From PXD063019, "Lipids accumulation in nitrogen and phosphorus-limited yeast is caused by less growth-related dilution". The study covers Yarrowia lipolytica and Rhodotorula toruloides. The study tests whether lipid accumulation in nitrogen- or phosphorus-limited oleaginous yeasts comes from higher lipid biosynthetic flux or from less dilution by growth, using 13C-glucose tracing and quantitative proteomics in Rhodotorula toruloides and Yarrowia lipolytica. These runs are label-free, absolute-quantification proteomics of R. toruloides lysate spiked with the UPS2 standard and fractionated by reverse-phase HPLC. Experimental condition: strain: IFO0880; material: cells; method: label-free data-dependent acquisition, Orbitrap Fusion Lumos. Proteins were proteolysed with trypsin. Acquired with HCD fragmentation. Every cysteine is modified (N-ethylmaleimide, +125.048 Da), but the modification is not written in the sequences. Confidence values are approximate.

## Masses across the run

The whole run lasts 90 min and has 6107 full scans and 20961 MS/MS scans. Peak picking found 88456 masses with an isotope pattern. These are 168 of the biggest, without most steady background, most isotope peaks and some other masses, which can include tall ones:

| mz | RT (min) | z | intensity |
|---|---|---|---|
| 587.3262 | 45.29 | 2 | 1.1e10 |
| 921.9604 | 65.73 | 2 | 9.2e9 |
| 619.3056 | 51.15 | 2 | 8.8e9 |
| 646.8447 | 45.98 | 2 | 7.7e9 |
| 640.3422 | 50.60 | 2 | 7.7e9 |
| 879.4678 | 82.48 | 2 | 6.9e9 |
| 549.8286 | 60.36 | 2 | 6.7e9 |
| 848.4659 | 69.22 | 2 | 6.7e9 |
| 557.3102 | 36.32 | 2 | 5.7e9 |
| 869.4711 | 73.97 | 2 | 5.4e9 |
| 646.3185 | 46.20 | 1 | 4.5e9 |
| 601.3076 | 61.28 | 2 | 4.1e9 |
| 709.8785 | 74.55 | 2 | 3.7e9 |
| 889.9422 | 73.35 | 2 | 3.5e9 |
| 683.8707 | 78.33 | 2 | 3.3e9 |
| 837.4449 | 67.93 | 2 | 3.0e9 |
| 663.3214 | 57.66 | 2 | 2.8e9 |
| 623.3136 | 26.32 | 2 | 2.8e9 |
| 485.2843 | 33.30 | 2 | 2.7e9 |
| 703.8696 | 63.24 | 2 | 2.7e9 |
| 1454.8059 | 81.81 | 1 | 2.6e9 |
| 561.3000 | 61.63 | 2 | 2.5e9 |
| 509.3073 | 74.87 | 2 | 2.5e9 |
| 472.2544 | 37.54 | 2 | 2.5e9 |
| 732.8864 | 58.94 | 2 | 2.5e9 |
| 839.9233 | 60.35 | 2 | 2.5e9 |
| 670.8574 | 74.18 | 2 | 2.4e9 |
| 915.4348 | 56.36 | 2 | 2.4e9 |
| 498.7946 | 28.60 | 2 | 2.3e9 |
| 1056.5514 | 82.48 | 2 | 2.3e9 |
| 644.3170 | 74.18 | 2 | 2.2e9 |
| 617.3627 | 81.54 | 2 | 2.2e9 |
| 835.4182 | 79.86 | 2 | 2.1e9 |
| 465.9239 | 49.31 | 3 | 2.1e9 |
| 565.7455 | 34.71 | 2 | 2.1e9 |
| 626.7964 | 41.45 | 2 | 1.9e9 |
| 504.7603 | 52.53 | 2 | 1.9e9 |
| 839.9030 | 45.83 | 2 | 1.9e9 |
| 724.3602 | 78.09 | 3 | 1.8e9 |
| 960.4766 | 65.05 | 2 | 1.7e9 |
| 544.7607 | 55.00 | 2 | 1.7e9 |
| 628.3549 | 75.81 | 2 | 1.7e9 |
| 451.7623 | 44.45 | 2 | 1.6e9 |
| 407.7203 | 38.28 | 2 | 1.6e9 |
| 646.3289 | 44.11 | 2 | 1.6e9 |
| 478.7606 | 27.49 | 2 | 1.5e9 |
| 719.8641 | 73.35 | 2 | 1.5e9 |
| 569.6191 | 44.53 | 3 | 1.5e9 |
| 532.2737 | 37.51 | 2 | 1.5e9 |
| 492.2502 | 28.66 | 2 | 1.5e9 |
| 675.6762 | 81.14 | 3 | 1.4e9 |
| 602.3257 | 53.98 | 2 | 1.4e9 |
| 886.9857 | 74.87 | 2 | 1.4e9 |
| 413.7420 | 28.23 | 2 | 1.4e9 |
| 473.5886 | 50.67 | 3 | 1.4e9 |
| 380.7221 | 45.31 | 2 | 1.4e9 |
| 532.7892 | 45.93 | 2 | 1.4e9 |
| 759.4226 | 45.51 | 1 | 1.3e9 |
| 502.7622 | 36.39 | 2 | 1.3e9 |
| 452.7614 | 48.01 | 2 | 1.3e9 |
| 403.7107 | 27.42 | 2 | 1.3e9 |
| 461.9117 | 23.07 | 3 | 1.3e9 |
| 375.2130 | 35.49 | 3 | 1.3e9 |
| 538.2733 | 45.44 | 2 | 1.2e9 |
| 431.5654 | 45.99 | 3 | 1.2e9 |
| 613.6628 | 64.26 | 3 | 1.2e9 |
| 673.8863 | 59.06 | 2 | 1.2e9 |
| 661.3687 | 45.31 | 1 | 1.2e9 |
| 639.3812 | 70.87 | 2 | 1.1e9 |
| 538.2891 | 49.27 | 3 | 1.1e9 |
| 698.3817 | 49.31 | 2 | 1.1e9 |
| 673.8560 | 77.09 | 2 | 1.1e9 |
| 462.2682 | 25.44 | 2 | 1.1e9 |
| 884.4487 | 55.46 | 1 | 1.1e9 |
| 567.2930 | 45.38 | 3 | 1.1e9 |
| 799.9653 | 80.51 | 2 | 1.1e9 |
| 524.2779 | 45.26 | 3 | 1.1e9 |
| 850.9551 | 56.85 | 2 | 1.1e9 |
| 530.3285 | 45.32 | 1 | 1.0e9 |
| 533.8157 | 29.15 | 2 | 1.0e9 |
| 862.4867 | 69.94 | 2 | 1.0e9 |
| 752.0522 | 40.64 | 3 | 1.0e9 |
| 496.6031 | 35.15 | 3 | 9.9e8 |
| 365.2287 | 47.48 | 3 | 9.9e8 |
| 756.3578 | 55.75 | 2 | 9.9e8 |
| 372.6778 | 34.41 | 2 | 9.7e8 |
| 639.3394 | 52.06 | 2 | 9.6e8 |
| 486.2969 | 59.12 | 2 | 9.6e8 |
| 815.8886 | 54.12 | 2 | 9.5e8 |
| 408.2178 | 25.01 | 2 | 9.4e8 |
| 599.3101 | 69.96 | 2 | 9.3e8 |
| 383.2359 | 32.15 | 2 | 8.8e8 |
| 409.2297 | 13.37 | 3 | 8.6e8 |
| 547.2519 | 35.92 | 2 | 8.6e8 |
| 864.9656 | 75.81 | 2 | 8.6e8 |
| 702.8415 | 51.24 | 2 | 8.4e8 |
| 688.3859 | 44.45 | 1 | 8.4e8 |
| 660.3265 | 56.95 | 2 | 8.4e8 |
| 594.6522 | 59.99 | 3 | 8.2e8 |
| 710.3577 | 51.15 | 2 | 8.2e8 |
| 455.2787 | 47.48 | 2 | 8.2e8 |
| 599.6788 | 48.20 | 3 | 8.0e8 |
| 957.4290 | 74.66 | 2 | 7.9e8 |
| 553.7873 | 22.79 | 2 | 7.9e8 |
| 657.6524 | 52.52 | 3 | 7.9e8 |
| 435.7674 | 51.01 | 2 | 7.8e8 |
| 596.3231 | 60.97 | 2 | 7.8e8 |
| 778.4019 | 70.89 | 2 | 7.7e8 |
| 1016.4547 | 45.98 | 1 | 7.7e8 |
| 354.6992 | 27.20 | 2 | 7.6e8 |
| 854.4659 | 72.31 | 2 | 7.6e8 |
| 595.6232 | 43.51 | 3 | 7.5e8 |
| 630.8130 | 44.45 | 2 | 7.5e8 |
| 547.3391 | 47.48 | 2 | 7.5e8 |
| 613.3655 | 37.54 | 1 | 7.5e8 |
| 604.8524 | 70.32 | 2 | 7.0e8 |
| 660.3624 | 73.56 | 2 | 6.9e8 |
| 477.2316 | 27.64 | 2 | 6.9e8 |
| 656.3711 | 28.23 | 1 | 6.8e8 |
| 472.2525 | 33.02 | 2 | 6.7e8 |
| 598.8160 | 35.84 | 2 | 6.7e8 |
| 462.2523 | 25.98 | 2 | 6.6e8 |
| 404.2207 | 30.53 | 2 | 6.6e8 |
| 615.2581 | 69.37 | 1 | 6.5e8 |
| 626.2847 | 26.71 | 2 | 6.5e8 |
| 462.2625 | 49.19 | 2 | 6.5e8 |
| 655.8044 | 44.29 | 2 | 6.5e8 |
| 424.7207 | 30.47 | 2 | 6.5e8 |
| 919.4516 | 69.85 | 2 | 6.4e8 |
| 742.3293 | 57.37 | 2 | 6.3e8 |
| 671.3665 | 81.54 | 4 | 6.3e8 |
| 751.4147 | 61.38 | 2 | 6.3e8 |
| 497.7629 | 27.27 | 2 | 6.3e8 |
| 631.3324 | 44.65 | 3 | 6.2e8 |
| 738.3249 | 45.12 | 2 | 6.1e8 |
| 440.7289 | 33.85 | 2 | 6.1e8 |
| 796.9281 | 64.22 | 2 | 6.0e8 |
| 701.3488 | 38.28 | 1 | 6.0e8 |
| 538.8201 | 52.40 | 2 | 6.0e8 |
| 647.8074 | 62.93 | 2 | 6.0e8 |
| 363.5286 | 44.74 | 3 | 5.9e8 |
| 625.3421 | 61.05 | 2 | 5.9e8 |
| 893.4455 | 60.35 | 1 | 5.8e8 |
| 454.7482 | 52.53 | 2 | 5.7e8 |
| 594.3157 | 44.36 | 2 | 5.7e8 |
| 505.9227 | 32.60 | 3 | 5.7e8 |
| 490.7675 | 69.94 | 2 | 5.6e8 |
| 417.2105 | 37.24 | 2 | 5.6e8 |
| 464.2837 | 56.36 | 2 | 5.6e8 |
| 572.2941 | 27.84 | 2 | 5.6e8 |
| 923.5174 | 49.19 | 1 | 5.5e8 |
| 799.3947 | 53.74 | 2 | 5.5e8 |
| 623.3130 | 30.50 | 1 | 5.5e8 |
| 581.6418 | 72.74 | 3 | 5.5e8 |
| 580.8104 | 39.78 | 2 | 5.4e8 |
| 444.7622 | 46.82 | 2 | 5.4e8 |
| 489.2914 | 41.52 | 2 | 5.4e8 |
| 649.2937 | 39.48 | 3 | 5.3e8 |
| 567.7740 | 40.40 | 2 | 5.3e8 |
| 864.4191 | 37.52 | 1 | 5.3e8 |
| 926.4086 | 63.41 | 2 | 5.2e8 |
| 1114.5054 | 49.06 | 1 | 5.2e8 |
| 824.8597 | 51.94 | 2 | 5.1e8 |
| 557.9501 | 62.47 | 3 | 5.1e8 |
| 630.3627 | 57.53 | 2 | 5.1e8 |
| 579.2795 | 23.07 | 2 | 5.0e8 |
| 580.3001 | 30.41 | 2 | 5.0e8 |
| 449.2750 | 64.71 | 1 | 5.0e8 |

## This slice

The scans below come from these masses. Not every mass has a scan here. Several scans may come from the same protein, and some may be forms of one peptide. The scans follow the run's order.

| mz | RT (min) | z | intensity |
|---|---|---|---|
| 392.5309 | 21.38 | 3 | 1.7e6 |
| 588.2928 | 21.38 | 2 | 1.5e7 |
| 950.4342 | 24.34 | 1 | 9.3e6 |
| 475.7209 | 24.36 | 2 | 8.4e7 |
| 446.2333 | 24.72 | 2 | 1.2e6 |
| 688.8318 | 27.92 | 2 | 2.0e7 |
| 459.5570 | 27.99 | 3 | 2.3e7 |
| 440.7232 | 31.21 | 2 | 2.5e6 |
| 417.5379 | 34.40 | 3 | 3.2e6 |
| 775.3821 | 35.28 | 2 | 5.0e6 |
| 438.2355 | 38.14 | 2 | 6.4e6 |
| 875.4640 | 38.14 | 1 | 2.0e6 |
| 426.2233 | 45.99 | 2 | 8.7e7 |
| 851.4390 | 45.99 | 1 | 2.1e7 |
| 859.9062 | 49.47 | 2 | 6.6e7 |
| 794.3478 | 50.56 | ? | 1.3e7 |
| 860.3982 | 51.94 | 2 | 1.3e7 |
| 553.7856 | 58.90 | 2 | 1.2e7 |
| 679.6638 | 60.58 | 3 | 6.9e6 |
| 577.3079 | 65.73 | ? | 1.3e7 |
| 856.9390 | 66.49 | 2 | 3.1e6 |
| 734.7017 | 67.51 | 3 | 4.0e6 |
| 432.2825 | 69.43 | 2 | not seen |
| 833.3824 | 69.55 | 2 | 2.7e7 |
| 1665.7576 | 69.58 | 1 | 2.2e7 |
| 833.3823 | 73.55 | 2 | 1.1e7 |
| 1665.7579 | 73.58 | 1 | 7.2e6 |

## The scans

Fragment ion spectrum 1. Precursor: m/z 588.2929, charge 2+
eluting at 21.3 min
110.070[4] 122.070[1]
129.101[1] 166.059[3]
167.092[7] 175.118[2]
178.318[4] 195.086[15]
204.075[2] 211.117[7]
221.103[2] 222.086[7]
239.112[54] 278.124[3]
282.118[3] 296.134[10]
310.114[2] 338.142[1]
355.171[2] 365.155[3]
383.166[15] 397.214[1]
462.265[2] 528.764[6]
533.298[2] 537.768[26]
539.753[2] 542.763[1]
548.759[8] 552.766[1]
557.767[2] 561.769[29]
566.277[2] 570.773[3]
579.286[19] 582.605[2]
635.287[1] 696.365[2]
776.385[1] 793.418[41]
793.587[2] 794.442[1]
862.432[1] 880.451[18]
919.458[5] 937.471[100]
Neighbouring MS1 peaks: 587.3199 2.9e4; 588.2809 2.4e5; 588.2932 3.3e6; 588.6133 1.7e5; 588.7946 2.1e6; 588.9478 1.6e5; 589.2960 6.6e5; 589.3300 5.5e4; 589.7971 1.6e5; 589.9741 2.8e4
Ions assigned: 175.12 y1 +R, 462.27 y4 +SSL, 533.30 y5 +A, 696.37 y6 +Y, 793.42 y7 +P, 397.21 y7^2+, 880.45 y8 +S, 937.47 y9 +G, 537.77 y10^2+ +H, 239.11 b2 +TH, 296.13 b3 +G, 383.17 b4 +S, 776.39 y7-17, 862.43 y8-18, 919.46 y9-18, 528.76 y10-18^2+, 221.10 b2-18, 278.12 b3-18, 365.16 b4-18, 211.12 a2, 355.17 a4, 579.29 precursor-18^2+, 167.09 internal HG-28, 195.09 internal HG, 282.12 internal HGS, 110.07 immonium H
ID: THGSPYASSLR (confidence 99%)
From: Fungal specific transcription factor domain-domain containing protein (AAT19DRAFT_11658, A0A2S9ZW80)

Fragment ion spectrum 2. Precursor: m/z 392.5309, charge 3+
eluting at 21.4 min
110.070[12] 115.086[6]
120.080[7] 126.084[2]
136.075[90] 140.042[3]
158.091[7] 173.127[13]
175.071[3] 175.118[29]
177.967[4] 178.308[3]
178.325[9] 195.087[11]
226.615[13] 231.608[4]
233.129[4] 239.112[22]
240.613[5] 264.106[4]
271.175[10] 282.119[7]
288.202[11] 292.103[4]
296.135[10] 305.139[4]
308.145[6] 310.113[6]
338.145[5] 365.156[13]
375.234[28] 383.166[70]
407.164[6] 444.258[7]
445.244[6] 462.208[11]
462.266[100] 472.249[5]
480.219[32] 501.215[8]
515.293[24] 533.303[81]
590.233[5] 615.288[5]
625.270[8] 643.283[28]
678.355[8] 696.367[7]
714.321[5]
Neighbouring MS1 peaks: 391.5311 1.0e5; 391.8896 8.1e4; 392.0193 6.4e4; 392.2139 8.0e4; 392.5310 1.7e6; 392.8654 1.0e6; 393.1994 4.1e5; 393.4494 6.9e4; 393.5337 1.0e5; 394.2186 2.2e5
Same neutral mass as scan 1, in a different charge state and at about the same time. Shared peaks include that scan's b2, b3, b4, y1, y4, y5 and y6.
Ions assigned: 175.12 y1 +R, 288.20 y2 +L, 375.23 y3 +S, 462.27 y4 +S, 533.30 y5 +A, 696.37 y6 +Y, 239.11 b2 +TH, 296.14 b3 +G, 383.17 b4 +S, 480.22 b5 +P, 240.61 b5^2+, 643.28 b6 +Y, 714.32 b7 +A, 158.09 y1-17, 271.18 y2-17, 444.26 y4-18, 445.24 y4-17, 515.29 y5-18, 678.36 y6-18, 365.16 b4-18, 462.21 b5-18, 231.61 b5-18^2+, 625.27 b6-18, 615.29 a6, 175.07 internal SS, 195.09 internal HG, 264.11 internal HGS-18, 282.12 internal HGS, 110.07 immonium H, 136.08 immonium Y
ID: THGSPYASSLR (confidence 99%)
From: Fungal specific transcription factor domain-domain containing protein (AAT19DRAFT_11658, A0A2S9ZW80)

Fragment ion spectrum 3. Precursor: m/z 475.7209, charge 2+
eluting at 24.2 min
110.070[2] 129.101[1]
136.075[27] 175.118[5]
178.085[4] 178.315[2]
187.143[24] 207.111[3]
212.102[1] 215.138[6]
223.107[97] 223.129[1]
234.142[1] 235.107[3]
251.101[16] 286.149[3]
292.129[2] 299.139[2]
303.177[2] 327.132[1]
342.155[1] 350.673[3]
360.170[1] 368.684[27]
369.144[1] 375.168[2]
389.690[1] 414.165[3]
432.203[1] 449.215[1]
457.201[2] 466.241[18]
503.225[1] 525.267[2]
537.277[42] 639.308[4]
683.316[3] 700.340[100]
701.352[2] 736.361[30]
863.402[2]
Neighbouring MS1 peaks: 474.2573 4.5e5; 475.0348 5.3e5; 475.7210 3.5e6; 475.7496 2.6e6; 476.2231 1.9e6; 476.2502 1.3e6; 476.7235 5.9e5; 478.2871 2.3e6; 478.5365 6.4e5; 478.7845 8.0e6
Ions assigned: 175.12 y1 +R, 303.18 y2 +Q, 466.24 y3 +Y, 537.28 y4 +A, 700.34 y5 +Y, 350.67 y5^2+, 863.40 y6 +Y, 432.20 y6^2+, 251.10 b2 +SY, 414.17 b3 +Y, 286.15 y2-17, 449.22 y3-17, 683.32 y5-17, 223.11 a2, 207.11 internal YA-28, 235.11 internal YA, 292.13 internal YQ, 299.14 internal YY-28, 327.13 internal YY, 136.08 immonium Y
ID: SYYAYQR (confidence 99%)
From: Large ribosomal subunit protein mL46 (FGENESH: predicted gene_4.191, A0A0K3C9W5)

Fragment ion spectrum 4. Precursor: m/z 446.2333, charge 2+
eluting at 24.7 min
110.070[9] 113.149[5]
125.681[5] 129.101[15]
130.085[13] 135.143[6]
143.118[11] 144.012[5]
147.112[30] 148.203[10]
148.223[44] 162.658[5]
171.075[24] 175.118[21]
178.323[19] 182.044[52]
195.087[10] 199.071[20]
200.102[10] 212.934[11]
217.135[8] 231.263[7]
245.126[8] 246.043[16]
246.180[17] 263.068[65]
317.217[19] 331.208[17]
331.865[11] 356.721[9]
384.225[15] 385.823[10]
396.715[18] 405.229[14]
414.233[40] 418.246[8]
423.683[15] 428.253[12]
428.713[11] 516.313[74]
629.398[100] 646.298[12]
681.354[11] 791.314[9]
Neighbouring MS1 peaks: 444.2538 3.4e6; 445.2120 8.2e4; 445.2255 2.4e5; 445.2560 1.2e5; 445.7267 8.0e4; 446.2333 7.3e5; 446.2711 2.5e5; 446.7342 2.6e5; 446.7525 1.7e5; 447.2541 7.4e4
Ions assigned: 147.11 y1 +K, 246.18 y2 +V, 317.22 y3 +A, 516.31 y5 +AQ, 629.40 y6 +I, 263.07 b2 +DM(ox), 129.10 y1-18, 130.09 y1-17, 428.25 y4-17, 199.07 b2-64, 681.35 b7-64, 414.23 precursor-64^2+, 200.10 internal AQ, 384.23 internal IAQA
ID: DM(ox)IAQAVK (confidence 99%)
From: FGENESH: predicted gene_6.393 protein (FGENESH: predicted gene_6.393, A0A0K3CGF0)

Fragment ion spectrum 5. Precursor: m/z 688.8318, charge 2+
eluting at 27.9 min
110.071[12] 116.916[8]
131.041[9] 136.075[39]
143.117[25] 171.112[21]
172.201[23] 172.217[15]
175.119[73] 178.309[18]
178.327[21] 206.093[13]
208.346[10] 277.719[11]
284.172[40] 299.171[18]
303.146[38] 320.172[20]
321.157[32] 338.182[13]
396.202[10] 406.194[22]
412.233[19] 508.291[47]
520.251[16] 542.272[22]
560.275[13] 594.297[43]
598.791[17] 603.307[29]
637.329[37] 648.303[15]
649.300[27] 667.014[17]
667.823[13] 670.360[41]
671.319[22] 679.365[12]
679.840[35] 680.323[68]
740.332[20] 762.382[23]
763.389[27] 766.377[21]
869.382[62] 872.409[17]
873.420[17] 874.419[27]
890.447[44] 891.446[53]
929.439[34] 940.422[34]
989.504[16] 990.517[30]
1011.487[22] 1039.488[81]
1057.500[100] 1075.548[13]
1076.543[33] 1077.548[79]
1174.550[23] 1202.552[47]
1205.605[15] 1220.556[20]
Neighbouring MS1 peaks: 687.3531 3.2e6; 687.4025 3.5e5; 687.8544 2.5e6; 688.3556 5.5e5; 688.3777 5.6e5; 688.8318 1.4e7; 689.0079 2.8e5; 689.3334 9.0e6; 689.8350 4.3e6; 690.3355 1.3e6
Ions assigned: 175.12 y1 +R, 338.18 y2 +Y, 508.29 y4 +AV, 637.33 y5 +E, 766.38 y6 +E, 929.44 y7 +Y, 1057.50 y8 +Q, 320.17 b2 +YR, 740.33 b5 +QYE, 869.38 b6 +E, 940.42 b7 +A, 1039.49 b8 +V, 520.25 b8^2+, 1202.55 b9 +Y, 321.16 y2-17, 598.79 y9-17^2+, 303.15 b2-17, 1011.49 a8, 1174.55 a9, 679.84 precursor-18^2+, 680.32 precursor-17^2+, 143.12 internal AV-28, 171.11 internal AV, 136.08 immonium Y
ID: YRQYEEAVYR (confidence 99%)
From: Protein arginine N-methyltransferase (RHTO0S_03e07250g, A0A061AKZ8)

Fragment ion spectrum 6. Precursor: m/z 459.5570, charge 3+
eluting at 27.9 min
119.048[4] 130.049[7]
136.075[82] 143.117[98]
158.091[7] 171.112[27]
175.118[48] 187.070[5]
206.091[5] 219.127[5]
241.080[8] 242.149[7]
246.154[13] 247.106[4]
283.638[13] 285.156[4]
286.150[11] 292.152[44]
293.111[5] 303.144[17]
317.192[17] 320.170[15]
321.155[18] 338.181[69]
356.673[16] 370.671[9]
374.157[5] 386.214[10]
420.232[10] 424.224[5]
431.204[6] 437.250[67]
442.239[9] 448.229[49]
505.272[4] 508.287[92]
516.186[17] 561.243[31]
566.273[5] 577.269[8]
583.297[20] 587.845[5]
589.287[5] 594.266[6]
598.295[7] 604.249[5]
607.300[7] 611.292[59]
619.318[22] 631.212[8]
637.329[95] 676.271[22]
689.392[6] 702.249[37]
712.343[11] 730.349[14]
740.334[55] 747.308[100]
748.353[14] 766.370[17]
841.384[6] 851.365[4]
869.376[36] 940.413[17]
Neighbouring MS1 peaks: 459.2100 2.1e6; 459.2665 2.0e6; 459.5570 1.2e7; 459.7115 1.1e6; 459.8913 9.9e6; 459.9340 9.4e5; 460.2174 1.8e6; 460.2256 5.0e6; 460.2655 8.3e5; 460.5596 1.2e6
Same neutral mass as scan 5, at another charge and at about the same time. Recurring here: scan 5's b5, b6, b7, y1, y2, y4, y5 and y6.
Ions assigned: 175.12 y1 +R, 338.18 y2 +Y, 437.25 y3 +V, 219.13 y3^2+, 508.29 y4 +A, 637.33 y5 +E, 766.37 y6 +E, 607.30 y9^2+ +RQY, 320.17 b2 +YR, 448.23 b3 +Q, 611.29 b4 +Y, 740.33 b5 +E, 370.67 b5^2+, 869.38 b6 +E, 940.41 b7 +A, 158.09 y1-17, 321.16 y2-17, 619.32 y5-18, 748.35 y6-18, 598.30 y9-18^2+, 303.14 b2-17, 431.20 b3-17, 594.27 b4-17, 851.37 b6-18, 420.23 a3, 583.30 a4, 712.34 a5, 841.38 a6, 143.12 internal AV-28, 171.11 internal AV, 293.11 internal YE, 577.27 internal RQYE, 136.08 immonium Y
ID: YRQYEEAVYR (confidence 99%)
From: Protein arginine N-methyltransferase (RHTO0S_03e07250g, A0A061AKZ8)

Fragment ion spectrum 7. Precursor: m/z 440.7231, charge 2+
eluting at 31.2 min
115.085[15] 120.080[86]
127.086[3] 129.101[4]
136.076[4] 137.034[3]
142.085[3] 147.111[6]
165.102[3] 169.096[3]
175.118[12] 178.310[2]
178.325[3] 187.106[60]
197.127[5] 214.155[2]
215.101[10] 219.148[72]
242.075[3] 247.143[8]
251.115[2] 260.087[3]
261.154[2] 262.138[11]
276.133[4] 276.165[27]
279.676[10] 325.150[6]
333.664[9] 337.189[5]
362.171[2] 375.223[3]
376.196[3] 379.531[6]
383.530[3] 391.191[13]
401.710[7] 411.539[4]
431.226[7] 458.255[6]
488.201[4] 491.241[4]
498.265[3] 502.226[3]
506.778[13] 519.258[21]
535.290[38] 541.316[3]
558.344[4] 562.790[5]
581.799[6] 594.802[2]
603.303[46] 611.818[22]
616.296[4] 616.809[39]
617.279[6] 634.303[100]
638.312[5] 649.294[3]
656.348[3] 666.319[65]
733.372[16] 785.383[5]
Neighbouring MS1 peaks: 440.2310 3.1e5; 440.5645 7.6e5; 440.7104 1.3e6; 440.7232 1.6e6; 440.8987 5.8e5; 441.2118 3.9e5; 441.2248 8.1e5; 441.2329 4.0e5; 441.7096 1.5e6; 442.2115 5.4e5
Ions assigned: 147.11 y1 +K, 262.14 y2 +D, 375.22 y3 +L, 634.30 y6 +DGS, 733.37 y7 +V, 247.14 b2 +FV, 362.17 b3 +D, 129.10 y1-18, 616.30 y6-18, 617.28 y6-17, 219.15 a2, 242.08 internal DGS-18, 260.09 internal DGS, 120.08 immonium F
ID: FVDGSLDK (confidence 98%)
From: Uncharacterized protein (FGENESH: predicted gene_14.248, A0A0K3CQ82)

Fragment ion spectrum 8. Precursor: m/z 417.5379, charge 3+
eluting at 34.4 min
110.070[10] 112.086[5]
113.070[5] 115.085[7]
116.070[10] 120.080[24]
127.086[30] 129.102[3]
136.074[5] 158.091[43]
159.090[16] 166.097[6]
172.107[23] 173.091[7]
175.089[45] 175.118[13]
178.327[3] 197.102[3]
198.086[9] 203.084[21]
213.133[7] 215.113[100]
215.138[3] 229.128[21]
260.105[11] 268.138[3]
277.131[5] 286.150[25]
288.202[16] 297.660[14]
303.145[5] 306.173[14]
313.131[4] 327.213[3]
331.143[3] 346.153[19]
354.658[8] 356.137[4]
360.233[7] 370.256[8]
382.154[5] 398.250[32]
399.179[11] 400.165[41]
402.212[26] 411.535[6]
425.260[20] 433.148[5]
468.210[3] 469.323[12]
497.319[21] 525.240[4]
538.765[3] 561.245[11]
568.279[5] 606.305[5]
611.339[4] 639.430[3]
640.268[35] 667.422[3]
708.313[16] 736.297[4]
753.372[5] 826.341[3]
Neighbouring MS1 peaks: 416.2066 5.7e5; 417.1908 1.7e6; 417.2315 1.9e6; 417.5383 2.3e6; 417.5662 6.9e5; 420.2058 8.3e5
Ions assigned: 175.12 y1 +R, 288.20 y2 +L, 425.26 y3 +H, 213.13 y3^2+, 611.34 y4 +W, 306.17 y4^2+, 268.14 b2 +(pyro)-QR, 525.24 b4 +EQ, 640.27 b5 +D, 826.34 b6 +W, 158.09 y1-17, 297.66 y4-17^2+, 411.54 precursor-18^3+, 110.07 immonium H, 112.09 immonium R-17, 159.09 immonium W
ID: (pyro)-QREQDWHLR (confidence 99%)
From: Fungal specific transcription factor domain-domain containing protein (AAT19DRAFT_11658, A0A2S9ZW80)

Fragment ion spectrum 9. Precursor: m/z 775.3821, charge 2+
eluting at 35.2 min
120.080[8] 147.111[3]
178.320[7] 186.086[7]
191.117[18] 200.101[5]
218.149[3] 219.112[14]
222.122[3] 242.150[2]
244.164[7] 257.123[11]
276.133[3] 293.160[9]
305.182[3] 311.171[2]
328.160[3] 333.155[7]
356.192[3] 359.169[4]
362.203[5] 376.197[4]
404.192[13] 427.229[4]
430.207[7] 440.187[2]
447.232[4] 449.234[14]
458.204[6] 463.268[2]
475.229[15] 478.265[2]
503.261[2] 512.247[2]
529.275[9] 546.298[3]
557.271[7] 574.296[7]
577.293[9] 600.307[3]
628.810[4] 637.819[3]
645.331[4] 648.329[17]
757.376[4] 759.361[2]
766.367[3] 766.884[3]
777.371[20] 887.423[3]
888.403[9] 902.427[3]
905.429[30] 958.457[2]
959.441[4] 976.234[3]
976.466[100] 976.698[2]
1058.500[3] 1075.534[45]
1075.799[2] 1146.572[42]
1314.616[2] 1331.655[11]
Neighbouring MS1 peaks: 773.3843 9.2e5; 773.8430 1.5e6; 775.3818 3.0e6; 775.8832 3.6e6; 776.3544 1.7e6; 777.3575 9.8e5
Ions assigned: 147.11 y1 +K, 218.15 y2 +A, 305.18 y3 +S, 362.20 y4 +G, 449.23 y5 +S, 577.29 y6 +Q, 648.33 y7 +A, 777.37 y8 +E, 905.43 y9 +Q, 976.47 y10 +A, 1075.53 y11 +V, 1146.57 y12 +A, 637.82 y13^2+ +Q, 1331.66 y14 +G, 219.11 b2 +AF, 276.13 b3 +G, 404.19 b4 +Q, 475.23 b5 +A, 574.30 b6 +V, 645.33 b7 +A, 902.43 b9 +QE, 759.36 y8-18, 887.42 y9-18, 888.40 y9-17, 958.46 y10-18, 959.44 y10-17, 1058.50 y11-17, 628.81 y13-18^2+, 458.20 b5-17, 557.27 b6-17, 191.12 a2, 376.20 a4, 447.23 a5, 546.30 a6, 186.09 internal GQ, 200.10 internal QA, 242.15 internal AVA, 257.12 internal GQA, 333.16 internal FGQ, 356.19 internal GQAV, 120.08 immonium F
ID: AFGQAVAQEAQSGSAK (confidence 99%)
From: Actin cortical patch component Lsb4 (Rt10032_c06g2599, A0A511KE42)

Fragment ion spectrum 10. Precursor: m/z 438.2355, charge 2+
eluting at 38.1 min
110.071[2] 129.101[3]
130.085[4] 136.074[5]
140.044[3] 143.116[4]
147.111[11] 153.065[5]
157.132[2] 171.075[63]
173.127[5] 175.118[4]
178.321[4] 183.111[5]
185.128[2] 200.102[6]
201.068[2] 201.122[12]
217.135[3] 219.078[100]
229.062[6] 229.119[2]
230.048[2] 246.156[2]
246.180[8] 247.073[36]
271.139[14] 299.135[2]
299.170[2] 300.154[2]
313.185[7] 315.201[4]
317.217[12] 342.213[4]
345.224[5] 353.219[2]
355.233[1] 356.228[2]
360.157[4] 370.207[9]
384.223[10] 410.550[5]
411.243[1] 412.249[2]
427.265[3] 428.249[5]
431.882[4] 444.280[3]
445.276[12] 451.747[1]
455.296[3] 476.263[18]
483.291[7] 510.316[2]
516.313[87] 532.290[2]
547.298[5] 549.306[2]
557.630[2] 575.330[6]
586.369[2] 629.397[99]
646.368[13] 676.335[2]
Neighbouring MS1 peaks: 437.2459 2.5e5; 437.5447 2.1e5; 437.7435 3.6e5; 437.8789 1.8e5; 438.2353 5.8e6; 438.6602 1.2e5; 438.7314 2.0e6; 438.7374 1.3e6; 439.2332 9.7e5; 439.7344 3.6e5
Relative to scan 4, the neutral mass is about 16.00 Da lighter. Recurring here: scan 4's y1, y2, y3, y5 and y6. Moved by the same mass: that scan's b2 to 247.07.
Ions assigned: 147.11 y1 +K, 246.18 y2 +V, 317.22 y3 +A, 445.28 y4 +Q, 516.31 y5 +A, 629.40 y6 +I, 315.20 y6^2+, 247.07 b2 +DM, 360.16 b3 +I, 129.10 y1-18, 130.09 y1-17, 427.27 y4-18, 428.25 y4-17, 229.06 b2-18, 219.08 a2, 157.13 internal IA-28, 185.13 internal IA, 200.10 internal AQ, 271.14 internal AQA, 299.17 internal QAV, 313.19 internal IAQ, 370.21 internal AQAV, 384.22 internal IAQA
ID: DMIAQAVK (confidence 99%)
From: FGENESH: predicted gene_6.393 protein (FGENESH: predicted gene_6.393, A0A0K3CGF0)

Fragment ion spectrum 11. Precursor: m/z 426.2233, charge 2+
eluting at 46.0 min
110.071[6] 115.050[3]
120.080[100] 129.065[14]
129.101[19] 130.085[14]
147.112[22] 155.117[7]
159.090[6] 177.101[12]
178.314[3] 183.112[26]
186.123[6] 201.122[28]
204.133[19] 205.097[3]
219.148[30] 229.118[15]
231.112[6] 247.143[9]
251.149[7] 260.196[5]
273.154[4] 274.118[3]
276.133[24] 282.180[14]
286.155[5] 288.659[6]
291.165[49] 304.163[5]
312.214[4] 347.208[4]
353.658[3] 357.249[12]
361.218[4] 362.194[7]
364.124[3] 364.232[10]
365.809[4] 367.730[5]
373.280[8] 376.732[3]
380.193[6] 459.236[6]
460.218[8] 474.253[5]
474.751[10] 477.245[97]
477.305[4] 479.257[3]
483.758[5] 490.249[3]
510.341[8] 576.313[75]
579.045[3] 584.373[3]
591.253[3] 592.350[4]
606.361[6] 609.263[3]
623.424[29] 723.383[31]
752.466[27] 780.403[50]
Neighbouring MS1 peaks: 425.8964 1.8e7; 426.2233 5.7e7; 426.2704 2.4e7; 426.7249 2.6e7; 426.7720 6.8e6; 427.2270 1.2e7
Ions assigned: 147.11 y1 +K, 204.13 y2 +G, 291.17 y3 +S, 477.25 y4 +W, 576.31 y5 +V, 288.66 y5^2+, 723.38 y6 +F, 362.19 y6^2+, 780.40 y7 +G, 129.07 b2 +AG, 276.13 b3 +F, 129.10 y1-18, 130.09 y1-17, 186.12 y2-18, 273.15 y3-18, 459.24 y4-18, 460.22 y4-17, 177.10 internal GF-28, 205.10 internal GF, 219.15 internal FV-28, 247.14 internal FV, 274.12 internal WS, 286.16 internal VW, 304.16 internal GFV, 120.08 immonium F, 159.09 immonium W
ID: AGFVWSGK (confidence 99%)
From: Actin cortical patch component Lsb4 (Rt10032_c06g2599, A0A511KE42)

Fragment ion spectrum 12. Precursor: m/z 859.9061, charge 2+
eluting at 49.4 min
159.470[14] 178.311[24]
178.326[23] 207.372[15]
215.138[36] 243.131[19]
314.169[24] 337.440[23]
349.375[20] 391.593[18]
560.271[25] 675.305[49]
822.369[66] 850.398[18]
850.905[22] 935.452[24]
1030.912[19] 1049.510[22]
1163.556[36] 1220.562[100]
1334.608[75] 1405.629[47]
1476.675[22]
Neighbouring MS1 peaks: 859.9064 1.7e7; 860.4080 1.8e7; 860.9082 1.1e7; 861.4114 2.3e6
Ions assigned: 560.27 y4, 675.31 y5 +D, 822.37 y6 +F, 935.45 y7 +L, 1049.51 y8 +N, 1163.56 y10 +GG, 1220.56 y11 +G, 1334.61 y12 +N, 1405.63 y13 +A, 1476.68 y14 +A, 243.13 b2 +EL, 314.17 b3 +A, 215.14 a2, 850.91 precursor-18^2+
ID: ELAANGGGNLFDEQQR (confidence 99%)
From: ENTH domain-containing protein (AAT19DRAFT_12270, A0A2T0AFR9)

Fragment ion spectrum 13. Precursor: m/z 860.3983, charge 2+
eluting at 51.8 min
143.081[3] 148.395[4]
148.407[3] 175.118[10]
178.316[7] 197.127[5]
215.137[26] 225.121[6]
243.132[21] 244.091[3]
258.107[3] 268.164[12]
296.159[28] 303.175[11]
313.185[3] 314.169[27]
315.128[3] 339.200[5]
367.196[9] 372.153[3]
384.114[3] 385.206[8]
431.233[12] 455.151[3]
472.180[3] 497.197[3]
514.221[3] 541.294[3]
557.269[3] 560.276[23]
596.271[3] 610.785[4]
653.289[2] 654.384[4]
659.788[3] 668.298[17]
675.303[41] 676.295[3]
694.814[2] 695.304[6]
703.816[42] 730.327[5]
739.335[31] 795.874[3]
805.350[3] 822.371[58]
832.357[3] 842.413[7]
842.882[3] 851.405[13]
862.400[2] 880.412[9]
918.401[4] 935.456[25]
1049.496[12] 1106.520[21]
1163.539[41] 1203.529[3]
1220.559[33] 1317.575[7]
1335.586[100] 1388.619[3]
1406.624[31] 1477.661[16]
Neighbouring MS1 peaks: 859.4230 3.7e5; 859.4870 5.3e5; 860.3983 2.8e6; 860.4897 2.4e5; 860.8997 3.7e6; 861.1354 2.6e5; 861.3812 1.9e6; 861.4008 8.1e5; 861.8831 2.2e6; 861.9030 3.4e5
Compared with scan 12, this peptide measures about 0.98 Da heavier. Shared peaks include that scan's b3, y4, y5, y6, y7, y8, y10 and y11. Moved by the same mass: that scan's y12 to 1335.59, y13 to 1406.62, y14 to 1477.66.
Ions assigned: 175.12 y1 +R, 303.18 y2 +Q, 431.23 y3 +Q, 560.28 y4 +E, 675.30 y5 +D, 822.37 y6 +F, 935.46 y7 +L, 1049.50 y8 +N, 1106.52 y9 +G, 1163.54 y10 +G, 1220.56 y11 +G, 610.79 y11^2+, 1335.59 y12 +N(deam), 668.30 y12^2+, 1406.62 y13 +A, 703.82 y13^2+, 1477.66 y14 +A, 739.34 y14^2+, 795.87 y15^2+ +L, 243.13 b2 +EL, 314.17 b3 +A, 385.21 b4 +A, 805.35 y6-17, 1203.53 y11-17, 1317.58 y12-18, 659.79 y12-17^2+, 1388.62 y13-18, 694.81 y13-18^2+, 695.30 y13-17^2+, 730.33 y14-18^2+, 225.12 b2-18, 296.16 b3-18, 367.20 b4-18, 596.27 b7-18, 653.29 b8-18, 880.41 b10-18, 215.14 a2, 143.08 internal AA, 244.09 internal AN(deam)G, 258.11 internal EQ, 315.13 internal AAN(deam)G
ID: ELAAN(deam)GGGNLFDEQQR (confidence 99%)
From: ENTH domain-containing protein (AAT19DRAFT_12270, A0A2T0AFR9)

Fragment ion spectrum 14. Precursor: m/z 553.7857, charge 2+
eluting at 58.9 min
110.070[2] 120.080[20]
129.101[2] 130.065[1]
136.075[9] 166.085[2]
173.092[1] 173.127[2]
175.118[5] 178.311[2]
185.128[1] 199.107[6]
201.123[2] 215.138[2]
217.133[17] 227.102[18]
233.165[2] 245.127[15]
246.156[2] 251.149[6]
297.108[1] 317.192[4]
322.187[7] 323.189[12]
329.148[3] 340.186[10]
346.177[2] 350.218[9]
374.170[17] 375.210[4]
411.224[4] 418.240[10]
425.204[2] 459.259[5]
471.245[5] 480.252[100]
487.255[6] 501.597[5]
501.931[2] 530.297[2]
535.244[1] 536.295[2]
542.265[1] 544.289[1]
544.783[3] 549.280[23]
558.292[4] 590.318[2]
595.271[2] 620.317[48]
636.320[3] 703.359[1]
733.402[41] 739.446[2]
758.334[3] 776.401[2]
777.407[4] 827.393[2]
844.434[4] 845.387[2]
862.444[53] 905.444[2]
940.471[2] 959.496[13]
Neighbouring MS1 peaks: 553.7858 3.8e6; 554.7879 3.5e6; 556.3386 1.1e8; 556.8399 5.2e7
Ions assigned: 175.12 y1 +R, 246.16 y2 +A, 317.19 y3 +A, 418.24 y4 +T, 549.28 y5 +M, 620.32 y6 +A, 733.40 y7 +L, 862.44 y8 +E, 959.50 y9 +P, 480.25 y9^2+, 245.13 b2 +FP, 374.17 b3 +E, 487.26 b4 +L, 558.29 b5 +A, 844.43 y8-18, 471.25 y9-18^2+, 217.13 a2, 346.18 a3, 459.26 a4, 530.30 a5, 544.78 precursor-18^2+, 173.09 internal TA, 185.13 internal LA, 199.11 internal PE-28, 227.10 internal PE, 340.19 internal PEL, 411.22 internal PELA, 542.27 internal PELAM, 120.08 immonium F
ID: FPELAMTAAR (confidence 99%)
From: FGENESH: predicted gene_6.393 protein (FGENESH: predicted gene_6.393, A0A0K3CGF0)

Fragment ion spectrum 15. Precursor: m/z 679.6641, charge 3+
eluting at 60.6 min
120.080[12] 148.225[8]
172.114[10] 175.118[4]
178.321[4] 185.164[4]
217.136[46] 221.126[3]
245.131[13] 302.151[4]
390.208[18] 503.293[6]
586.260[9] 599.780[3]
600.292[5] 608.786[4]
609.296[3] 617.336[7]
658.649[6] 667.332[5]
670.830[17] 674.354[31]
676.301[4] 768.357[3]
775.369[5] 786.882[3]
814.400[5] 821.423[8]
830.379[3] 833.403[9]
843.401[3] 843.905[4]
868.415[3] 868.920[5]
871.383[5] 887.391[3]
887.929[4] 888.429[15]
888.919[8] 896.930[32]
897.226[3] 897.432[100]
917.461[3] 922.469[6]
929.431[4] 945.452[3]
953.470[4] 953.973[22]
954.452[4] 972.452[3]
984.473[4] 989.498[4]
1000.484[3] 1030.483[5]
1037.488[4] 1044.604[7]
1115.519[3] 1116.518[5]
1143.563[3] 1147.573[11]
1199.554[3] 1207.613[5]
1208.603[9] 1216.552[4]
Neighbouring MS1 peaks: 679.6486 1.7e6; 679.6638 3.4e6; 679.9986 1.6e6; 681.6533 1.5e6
Ions assigned: 175.12 y1 +R, 390.21 y4 +GSA, 503.29 y5 +I, 617.34 y6 +N, 674.35 y7 +G, 821.42 y8 +F, 922.47 y9 +T, 1037.49 y10 +D, 1207.61 y12 +GL, 868.42 y17^2+, 896.93 y18^2+ +G, 953.47 y19^2+ +L, 245.13 b2 +ML, 302.15 b3 +G, 830.38 b8, 887.39 b9 +G, 1000.48 b10 +L, 1115.52 b11 +D, 1216.55 b12 +T, 608.79 b12^2+, 887.93 y18-18^2+, 888.43 y18-17^2+, 599.78 b12-18^2+, 843.91 b17-18^2+, 217.14 a2, 120.08 immonium F, 868.92 y17^2+ M+1
ID: MLGAGREDGLDTFGNIGSAR (confidence 99%)
From: ENTH domain-containing protein (AAT19DRAFT_12270, A0A2T0AFR9)

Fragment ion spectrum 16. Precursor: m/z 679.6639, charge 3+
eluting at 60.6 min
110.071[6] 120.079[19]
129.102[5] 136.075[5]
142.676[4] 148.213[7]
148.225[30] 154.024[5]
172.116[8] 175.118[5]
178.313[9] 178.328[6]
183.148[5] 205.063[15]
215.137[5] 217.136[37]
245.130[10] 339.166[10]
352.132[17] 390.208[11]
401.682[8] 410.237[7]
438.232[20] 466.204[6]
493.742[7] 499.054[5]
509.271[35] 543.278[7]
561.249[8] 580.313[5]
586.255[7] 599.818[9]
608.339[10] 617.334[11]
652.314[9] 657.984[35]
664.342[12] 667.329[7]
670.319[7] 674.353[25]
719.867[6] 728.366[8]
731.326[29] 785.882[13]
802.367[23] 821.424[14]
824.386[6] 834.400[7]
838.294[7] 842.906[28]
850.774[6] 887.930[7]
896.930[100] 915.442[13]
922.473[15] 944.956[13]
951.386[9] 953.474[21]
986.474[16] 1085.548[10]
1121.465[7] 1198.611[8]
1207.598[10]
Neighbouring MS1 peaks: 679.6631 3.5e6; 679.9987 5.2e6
The same precursor as scan 15 and at about the same time. The peaks in common include scan 15's y4, y6, y7, y8, y9, y12, y18^2+ and y19^2+.
Ions assigned: 175.12 y1 +R, 390.21 y4 +GSA, 617.33 y6 +NI, 674.35 y7 +G, 821.42 y8 +F, 922.47 y9 +T, 1207.60 y12 +GLD, 896.93 y18^2+, 953.47 y19^2+ +L, 245.13 b2 +ML, 824.39 b16^2+, 887.93 y18-18^2+, 944.96 y19-17^2+, 217.14 a2, 120.08 immonium F
ID: MLGAGREDGLDTFGNIGSAR (confidence 90%)
From: ENTH domain-containing protein (AAT19DRAFT_12270, A0A2T0AFR9)

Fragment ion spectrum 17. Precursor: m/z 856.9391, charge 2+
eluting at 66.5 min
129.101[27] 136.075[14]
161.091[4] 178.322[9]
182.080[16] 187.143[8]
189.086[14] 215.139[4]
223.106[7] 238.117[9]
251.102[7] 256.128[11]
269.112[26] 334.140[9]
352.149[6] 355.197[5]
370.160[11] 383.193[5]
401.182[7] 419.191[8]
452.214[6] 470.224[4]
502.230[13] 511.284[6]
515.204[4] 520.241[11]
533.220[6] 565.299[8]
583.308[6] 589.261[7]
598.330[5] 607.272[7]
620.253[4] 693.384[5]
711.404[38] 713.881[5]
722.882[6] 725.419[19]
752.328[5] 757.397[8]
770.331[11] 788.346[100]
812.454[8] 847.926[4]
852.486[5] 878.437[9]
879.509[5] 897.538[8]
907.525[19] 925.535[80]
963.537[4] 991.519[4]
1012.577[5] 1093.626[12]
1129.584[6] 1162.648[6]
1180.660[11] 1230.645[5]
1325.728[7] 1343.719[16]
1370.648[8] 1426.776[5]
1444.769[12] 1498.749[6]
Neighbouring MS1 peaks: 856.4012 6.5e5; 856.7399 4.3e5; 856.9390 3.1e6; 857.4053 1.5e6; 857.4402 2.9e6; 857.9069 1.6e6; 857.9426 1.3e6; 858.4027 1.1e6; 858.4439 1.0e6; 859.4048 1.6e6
Ions assigned: 182.08 y1 +Y, 269.11 y2 +S, 370.16 y3 +T, 533.22 y4 +Y, 620.25 y5 +S, 788.35 y7 +PA, 1370.65 y13, 1498.75 y14 +K, 215.14 b2 +TL, 725.42 b7, 812.45 b8 +S, 925.54 b9 +I, 1093.63 b11 +PA, 1180.66 b12 +S, 1343.72 b13 +Y, 1444.77 b14 +T, 722.88 b14^2+, 251.10 y2-18, 352.15 y3-18, 770.33 y7-18, 907.53 b9-18, 1162.65 b12-18, 713.88 b14-18^2+, 757.40 b15-18^2+, 187.14 a2, 897.54 a9, 847.93 precursor-18^2+, 161.09 internal TS-28, 189.09 internal TS, 238.12 internal PAS-18, 256.13 internal PAS, 383.19 internal PDGI, 419.19 internal PASY, 470.22 internal PDGIS, 520.24 internal PASYT, 583.31 internal PDGISI, 607.27 internal PASYTS, 136.08 immonium Y
ID: TLKPDGISIPASYTSY (confidence 99%)
From: Protein arginine N-methyltransferase (RHTO0S_03e07250g, A0A061AKZ8)

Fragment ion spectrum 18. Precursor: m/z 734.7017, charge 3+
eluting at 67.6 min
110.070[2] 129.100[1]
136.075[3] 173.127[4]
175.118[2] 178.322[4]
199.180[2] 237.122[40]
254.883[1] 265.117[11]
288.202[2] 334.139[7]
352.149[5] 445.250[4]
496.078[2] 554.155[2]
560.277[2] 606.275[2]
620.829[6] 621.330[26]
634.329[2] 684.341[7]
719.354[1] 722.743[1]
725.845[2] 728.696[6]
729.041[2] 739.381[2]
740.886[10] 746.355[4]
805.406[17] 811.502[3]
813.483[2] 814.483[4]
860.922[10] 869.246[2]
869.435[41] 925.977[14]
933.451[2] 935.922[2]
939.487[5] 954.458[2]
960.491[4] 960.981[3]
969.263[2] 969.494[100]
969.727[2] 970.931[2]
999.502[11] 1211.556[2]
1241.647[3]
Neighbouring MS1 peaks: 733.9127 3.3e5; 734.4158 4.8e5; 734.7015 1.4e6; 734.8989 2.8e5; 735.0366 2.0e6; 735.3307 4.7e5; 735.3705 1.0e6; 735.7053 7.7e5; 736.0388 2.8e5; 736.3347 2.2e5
Ions assigned: 175.12 y1 +R, 445.25 y4 +NVG, 560.28 y5 +D, 746.36 y6 +W, 999.50 y9 +GPV, 684.34 y12^2+ +RPD, 740.89 y13^2+ +L, 805.41 y14^2+ +E, 869.44 y15^2+ +Q, 925.98 y16^2+ +I, 969.49 y17^2+ +S, 265.12 b2 +TY, 352.15 b3 +S, 860.92 y15-17^2+, 960.49 y17-18^2+, 960.98 y17-17^2+, 334.14 b3-18, 237.12 a2, 728.70 precursor-18^3+, 136.08 immonium Y
ID: TYSIQELRPDGPVWDNVGR (confidence 99%)
From: Uncharacterized protein (FGENESH: predicted gene_14.248, A0A0K3CQ82)

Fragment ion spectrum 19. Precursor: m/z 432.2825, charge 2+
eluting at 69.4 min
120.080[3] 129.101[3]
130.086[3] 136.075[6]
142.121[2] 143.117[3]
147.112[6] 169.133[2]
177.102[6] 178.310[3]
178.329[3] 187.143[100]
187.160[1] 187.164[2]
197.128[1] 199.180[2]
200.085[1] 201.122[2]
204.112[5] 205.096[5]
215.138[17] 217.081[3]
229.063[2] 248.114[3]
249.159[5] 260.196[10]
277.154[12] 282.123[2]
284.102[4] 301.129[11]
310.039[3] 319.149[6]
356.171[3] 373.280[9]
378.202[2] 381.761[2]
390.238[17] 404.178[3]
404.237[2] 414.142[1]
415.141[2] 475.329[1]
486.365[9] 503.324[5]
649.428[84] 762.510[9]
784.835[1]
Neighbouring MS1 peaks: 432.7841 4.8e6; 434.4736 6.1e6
Ions assigned: 147.11 y1 +K, 260.20 y2 +L, 373.28 y3 +L, 486.37 y4 +L, 649.43 y5 +Y, 762.51 y6 +L, 381.76 y6^2+, 215.14 b2 +TL, 378.20 b3 +Y, 129.10 y1-18, 130.09 y1-17, 197.13 b2-18, 187.14 a2, 249.16 internal LY-28, 277.15 internal LY, 390.24 internal LYL, 503.32 internal LYLL, 136.08 immonium Y
ID: TLYLLLK (confidence 99%)
From: Large ribosomal subunit protein mL46 (FGENESH: predicted gene_4.191, A0A0K3C9W5)

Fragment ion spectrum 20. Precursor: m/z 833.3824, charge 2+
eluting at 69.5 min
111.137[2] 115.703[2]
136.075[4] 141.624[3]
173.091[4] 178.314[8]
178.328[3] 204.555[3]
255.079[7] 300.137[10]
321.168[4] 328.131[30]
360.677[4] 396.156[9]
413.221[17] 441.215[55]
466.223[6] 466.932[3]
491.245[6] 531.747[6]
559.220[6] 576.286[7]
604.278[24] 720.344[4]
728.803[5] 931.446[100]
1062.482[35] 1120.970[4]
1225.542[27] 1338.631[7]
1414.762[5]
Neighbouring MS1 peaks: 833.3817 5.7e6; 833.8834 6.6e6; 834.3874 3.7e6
Ions assigned: 491.25 y4, 720.34 y6 +TQ, 360.68 y6^2+, 931.45 y8 +PN, 466.22 y8^2+, 1062.48 y9 +M, 531.75 y9^2+, 1225.54 y10 +Y, 1338.63 y11 +I, 328.13 b2 +CV, 441.22 b3 +I, 604.28 b4 +Y, 300.14 a2, 413.22 a3, 576.29 a4, 136.08 immonium Y
ID: CVIYMPNTQSQEK (confidence 99%)
From: Cysteine synthase 1 (AAT19DRAFT_12031, A0A2T0AF42)

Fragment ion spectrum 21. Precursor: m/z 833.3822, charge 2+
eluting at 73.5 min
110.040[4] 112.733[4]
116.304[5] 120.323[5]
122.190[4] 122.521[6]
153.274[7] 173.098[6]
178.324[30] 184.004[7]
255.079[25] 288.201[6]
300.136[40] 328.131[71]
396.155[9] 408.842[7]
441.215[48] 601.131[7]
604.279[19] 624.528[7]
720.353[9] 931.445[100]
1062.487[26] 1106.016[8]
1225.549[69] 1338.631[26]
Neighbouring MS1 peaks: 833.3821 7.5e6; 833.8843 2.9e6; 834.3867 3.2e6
The same precursor as scan 20, but 4 min later. Shared peaks include that scan's b2, b3, b4, y6, y8, y9, y10 and y11.
Ions assigned: 720.35 y6, 931.45 y8 +PN, 1062.49 y9 +M, 1225.55 y10 +Y, 1338.63 y11 +I, 328.13 b2 +CV, 441.22 b3 +I, 604.28 b4 +Y, 300.14 a2
ID: CVIYMPNTQSQEK (confidence 90%)
From: Cysteine synthase 1 (AAT19DRAFT_12031, A0A2T0AF42)

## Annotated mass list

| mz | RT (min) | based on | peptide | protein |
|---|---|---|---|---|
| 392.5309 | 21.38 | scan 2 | THGSPYASSLR | Fungal specific transcription factor domain-domain containing protein (A0A2S9ZW80) |
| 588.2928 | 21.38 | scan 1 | THGSPYASSLR | Fungal specific transcription factor domain-domain containing protein (A0A2S9ZW80) |
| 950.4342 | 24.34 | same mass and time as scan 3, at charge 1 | SYYAYQR | Large ribosomal subunit protein mL46 (A0A0K3C9W5) |
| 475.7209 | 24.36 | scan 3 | SYYAYQR | Large ribosomal subunit protein mL46 (A0A0K3C9W5) |
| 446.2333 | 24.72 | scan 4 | DM(ox)IAQAVK | FGENESH: predicted gene_6.393 protein (A0A0K3CGF0) |
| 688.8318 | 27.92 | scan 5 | YRQYEEAVYR | Protein arginine N-methyltransferase (A0A061AKZ8) |
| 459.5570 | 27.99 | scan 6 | YRQYEEAVYR | Protein arginine N-methyltransferase (A0A061AKZ8) |
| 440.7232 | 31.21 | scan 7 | FVDGSLDK | Uncharacterized protein (A0A0K3CQ82) |
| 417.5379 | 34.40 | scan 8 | (pyro)-QREQDWHLR | Fungal specific transcription factor domain-domain containing protein (A0A2S9ZW80) |
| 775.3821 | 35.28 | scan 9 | AFGQAVAQEAQSGSAK | Actin cortical patch component Lsb4 (A0A511KE42) |
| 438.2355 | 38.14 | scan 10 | DMIAQAVK | FGENESH: predicted gene_6.393 protein (A0A0K3CGF0) |
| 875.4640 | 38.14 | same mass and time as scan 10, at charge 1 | DMIAQAVK | FGENESH: predicted gene_6.393 protein (A0A0K3CGF0) |
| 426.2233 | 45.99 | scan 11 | AGFVWSGK | Actin cortical patch component Lsb4 (A0A511KE42) |
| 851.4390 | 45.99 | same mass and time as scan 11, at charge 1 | AGFVWSGK | Actin cortical patch component Lsb4 (A0A511KE42) |
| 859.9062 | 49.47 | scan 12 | ELAANGGGNLFDEQQR | ENTH domain-containing protein (A0A2T0AFR9) |
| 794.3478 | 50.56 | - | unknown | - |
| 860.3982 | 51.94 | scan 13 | ELAAN(deam)GGGNLFDEQQR | ENTH domain-containing protein (A0A2T0AFR9) |
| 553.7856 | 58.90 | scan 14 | FPELAMTAAR | FGENESH: predicted gene_6.393 protein (A0A0K3CGF0) |
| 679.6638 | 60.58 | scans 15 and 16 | MLGAGREDGLDTFGNIGSAR | ENTH domain-containing protein (A0A2T0AFR9) |
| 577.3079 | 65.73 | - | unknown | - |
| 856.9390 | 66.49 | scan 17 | TLKPDGISIPASYTSY | Protein arginine N-methyltransferase (A0A061AKZ8) |
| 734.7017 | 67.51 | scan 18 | TYSIQELRPDGPVWDNVGR | Uncharacterized protein (A0A0K3CQ82) |
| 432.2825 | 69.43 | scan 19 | TLYLLLK | Large ribosomal subunit protein mL46 (A0A0K3C9W5) |
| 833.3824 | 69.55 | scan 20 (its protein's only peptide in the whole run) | CVIYMPNTQSQEK | Cysteine synthase 1 (A0A2T0AF42) (rests on one peptide) |
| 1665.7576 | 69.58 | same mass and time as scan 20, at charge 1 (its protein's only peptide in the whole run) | CVIYMPNTQSQEK | Cysteine synthase 1 (A0A2T0AF42) (rests on one peptide) |
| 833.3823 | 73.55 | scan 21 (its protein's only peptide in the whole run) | CVIYMPNTQSQEK | Cysteine synthase 1 (A0A2T0AF42) (rests on one peptide) |
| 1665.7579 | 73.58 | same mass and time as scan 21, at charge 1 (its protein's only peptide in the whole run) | CVIYMPNTQSQEK | Cysteine synthase 1 (A0A2T0AF42) (rests on one peptide) |

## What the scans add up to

- Scans 1, 2 and 8: 2 peptides of Fungal specific transcription factor domain-domain containing protein (AAT19DRAFT_11658, A0A2S9ZW80). These scans cover residues 744-752 and 789-799 of its 985 residues.
- Scans 3 and 19: 2 peptides of Large ribosomal subunit protein mL46 (FGENESH: predicted gene_4.191, A0A0K3C9W5). These scans cover residues 76-82 and 168-174 of its 294 residues.
- Scans 4, 10 and 14: 2 peptides of FGENESH: predicted gene_6.393 protein (FGENESH: predicted gene_6.393, A0A0K3CGF0). These scans cover residues 38-45 and 191-200 of its 309 residues.
- Scans 5, 6 and 17: 2 peptides of Protein arginine N-methyltransferase (RHTO0S_03e07250g, A0A061AKZ8). These scans cover residues 424-433 and 541-556 of its 836 residues.
- Scans 7 and 18: 2 peptides of Uncharacterized protein (FGENESH: predicted gene_14.248, A0A0K3CQ82). These scans cover residues 427-453 of its 607 residues.
- Scans 9 and 11: 2 peptides of Actin cortical patch component Lsb4 (Rt10032_c06g2599, A0A511KE42). These scans cover residues 20-35 and 89-96 of its 298 residues.
- Scans 12, 13, 15 and 16: 2 peptides of ENTH domain-containing protein (AAT19DRAFT_12270, A0A2T0AFR9). These scans cover residues 232-247 and 426-445 of its 516 residues.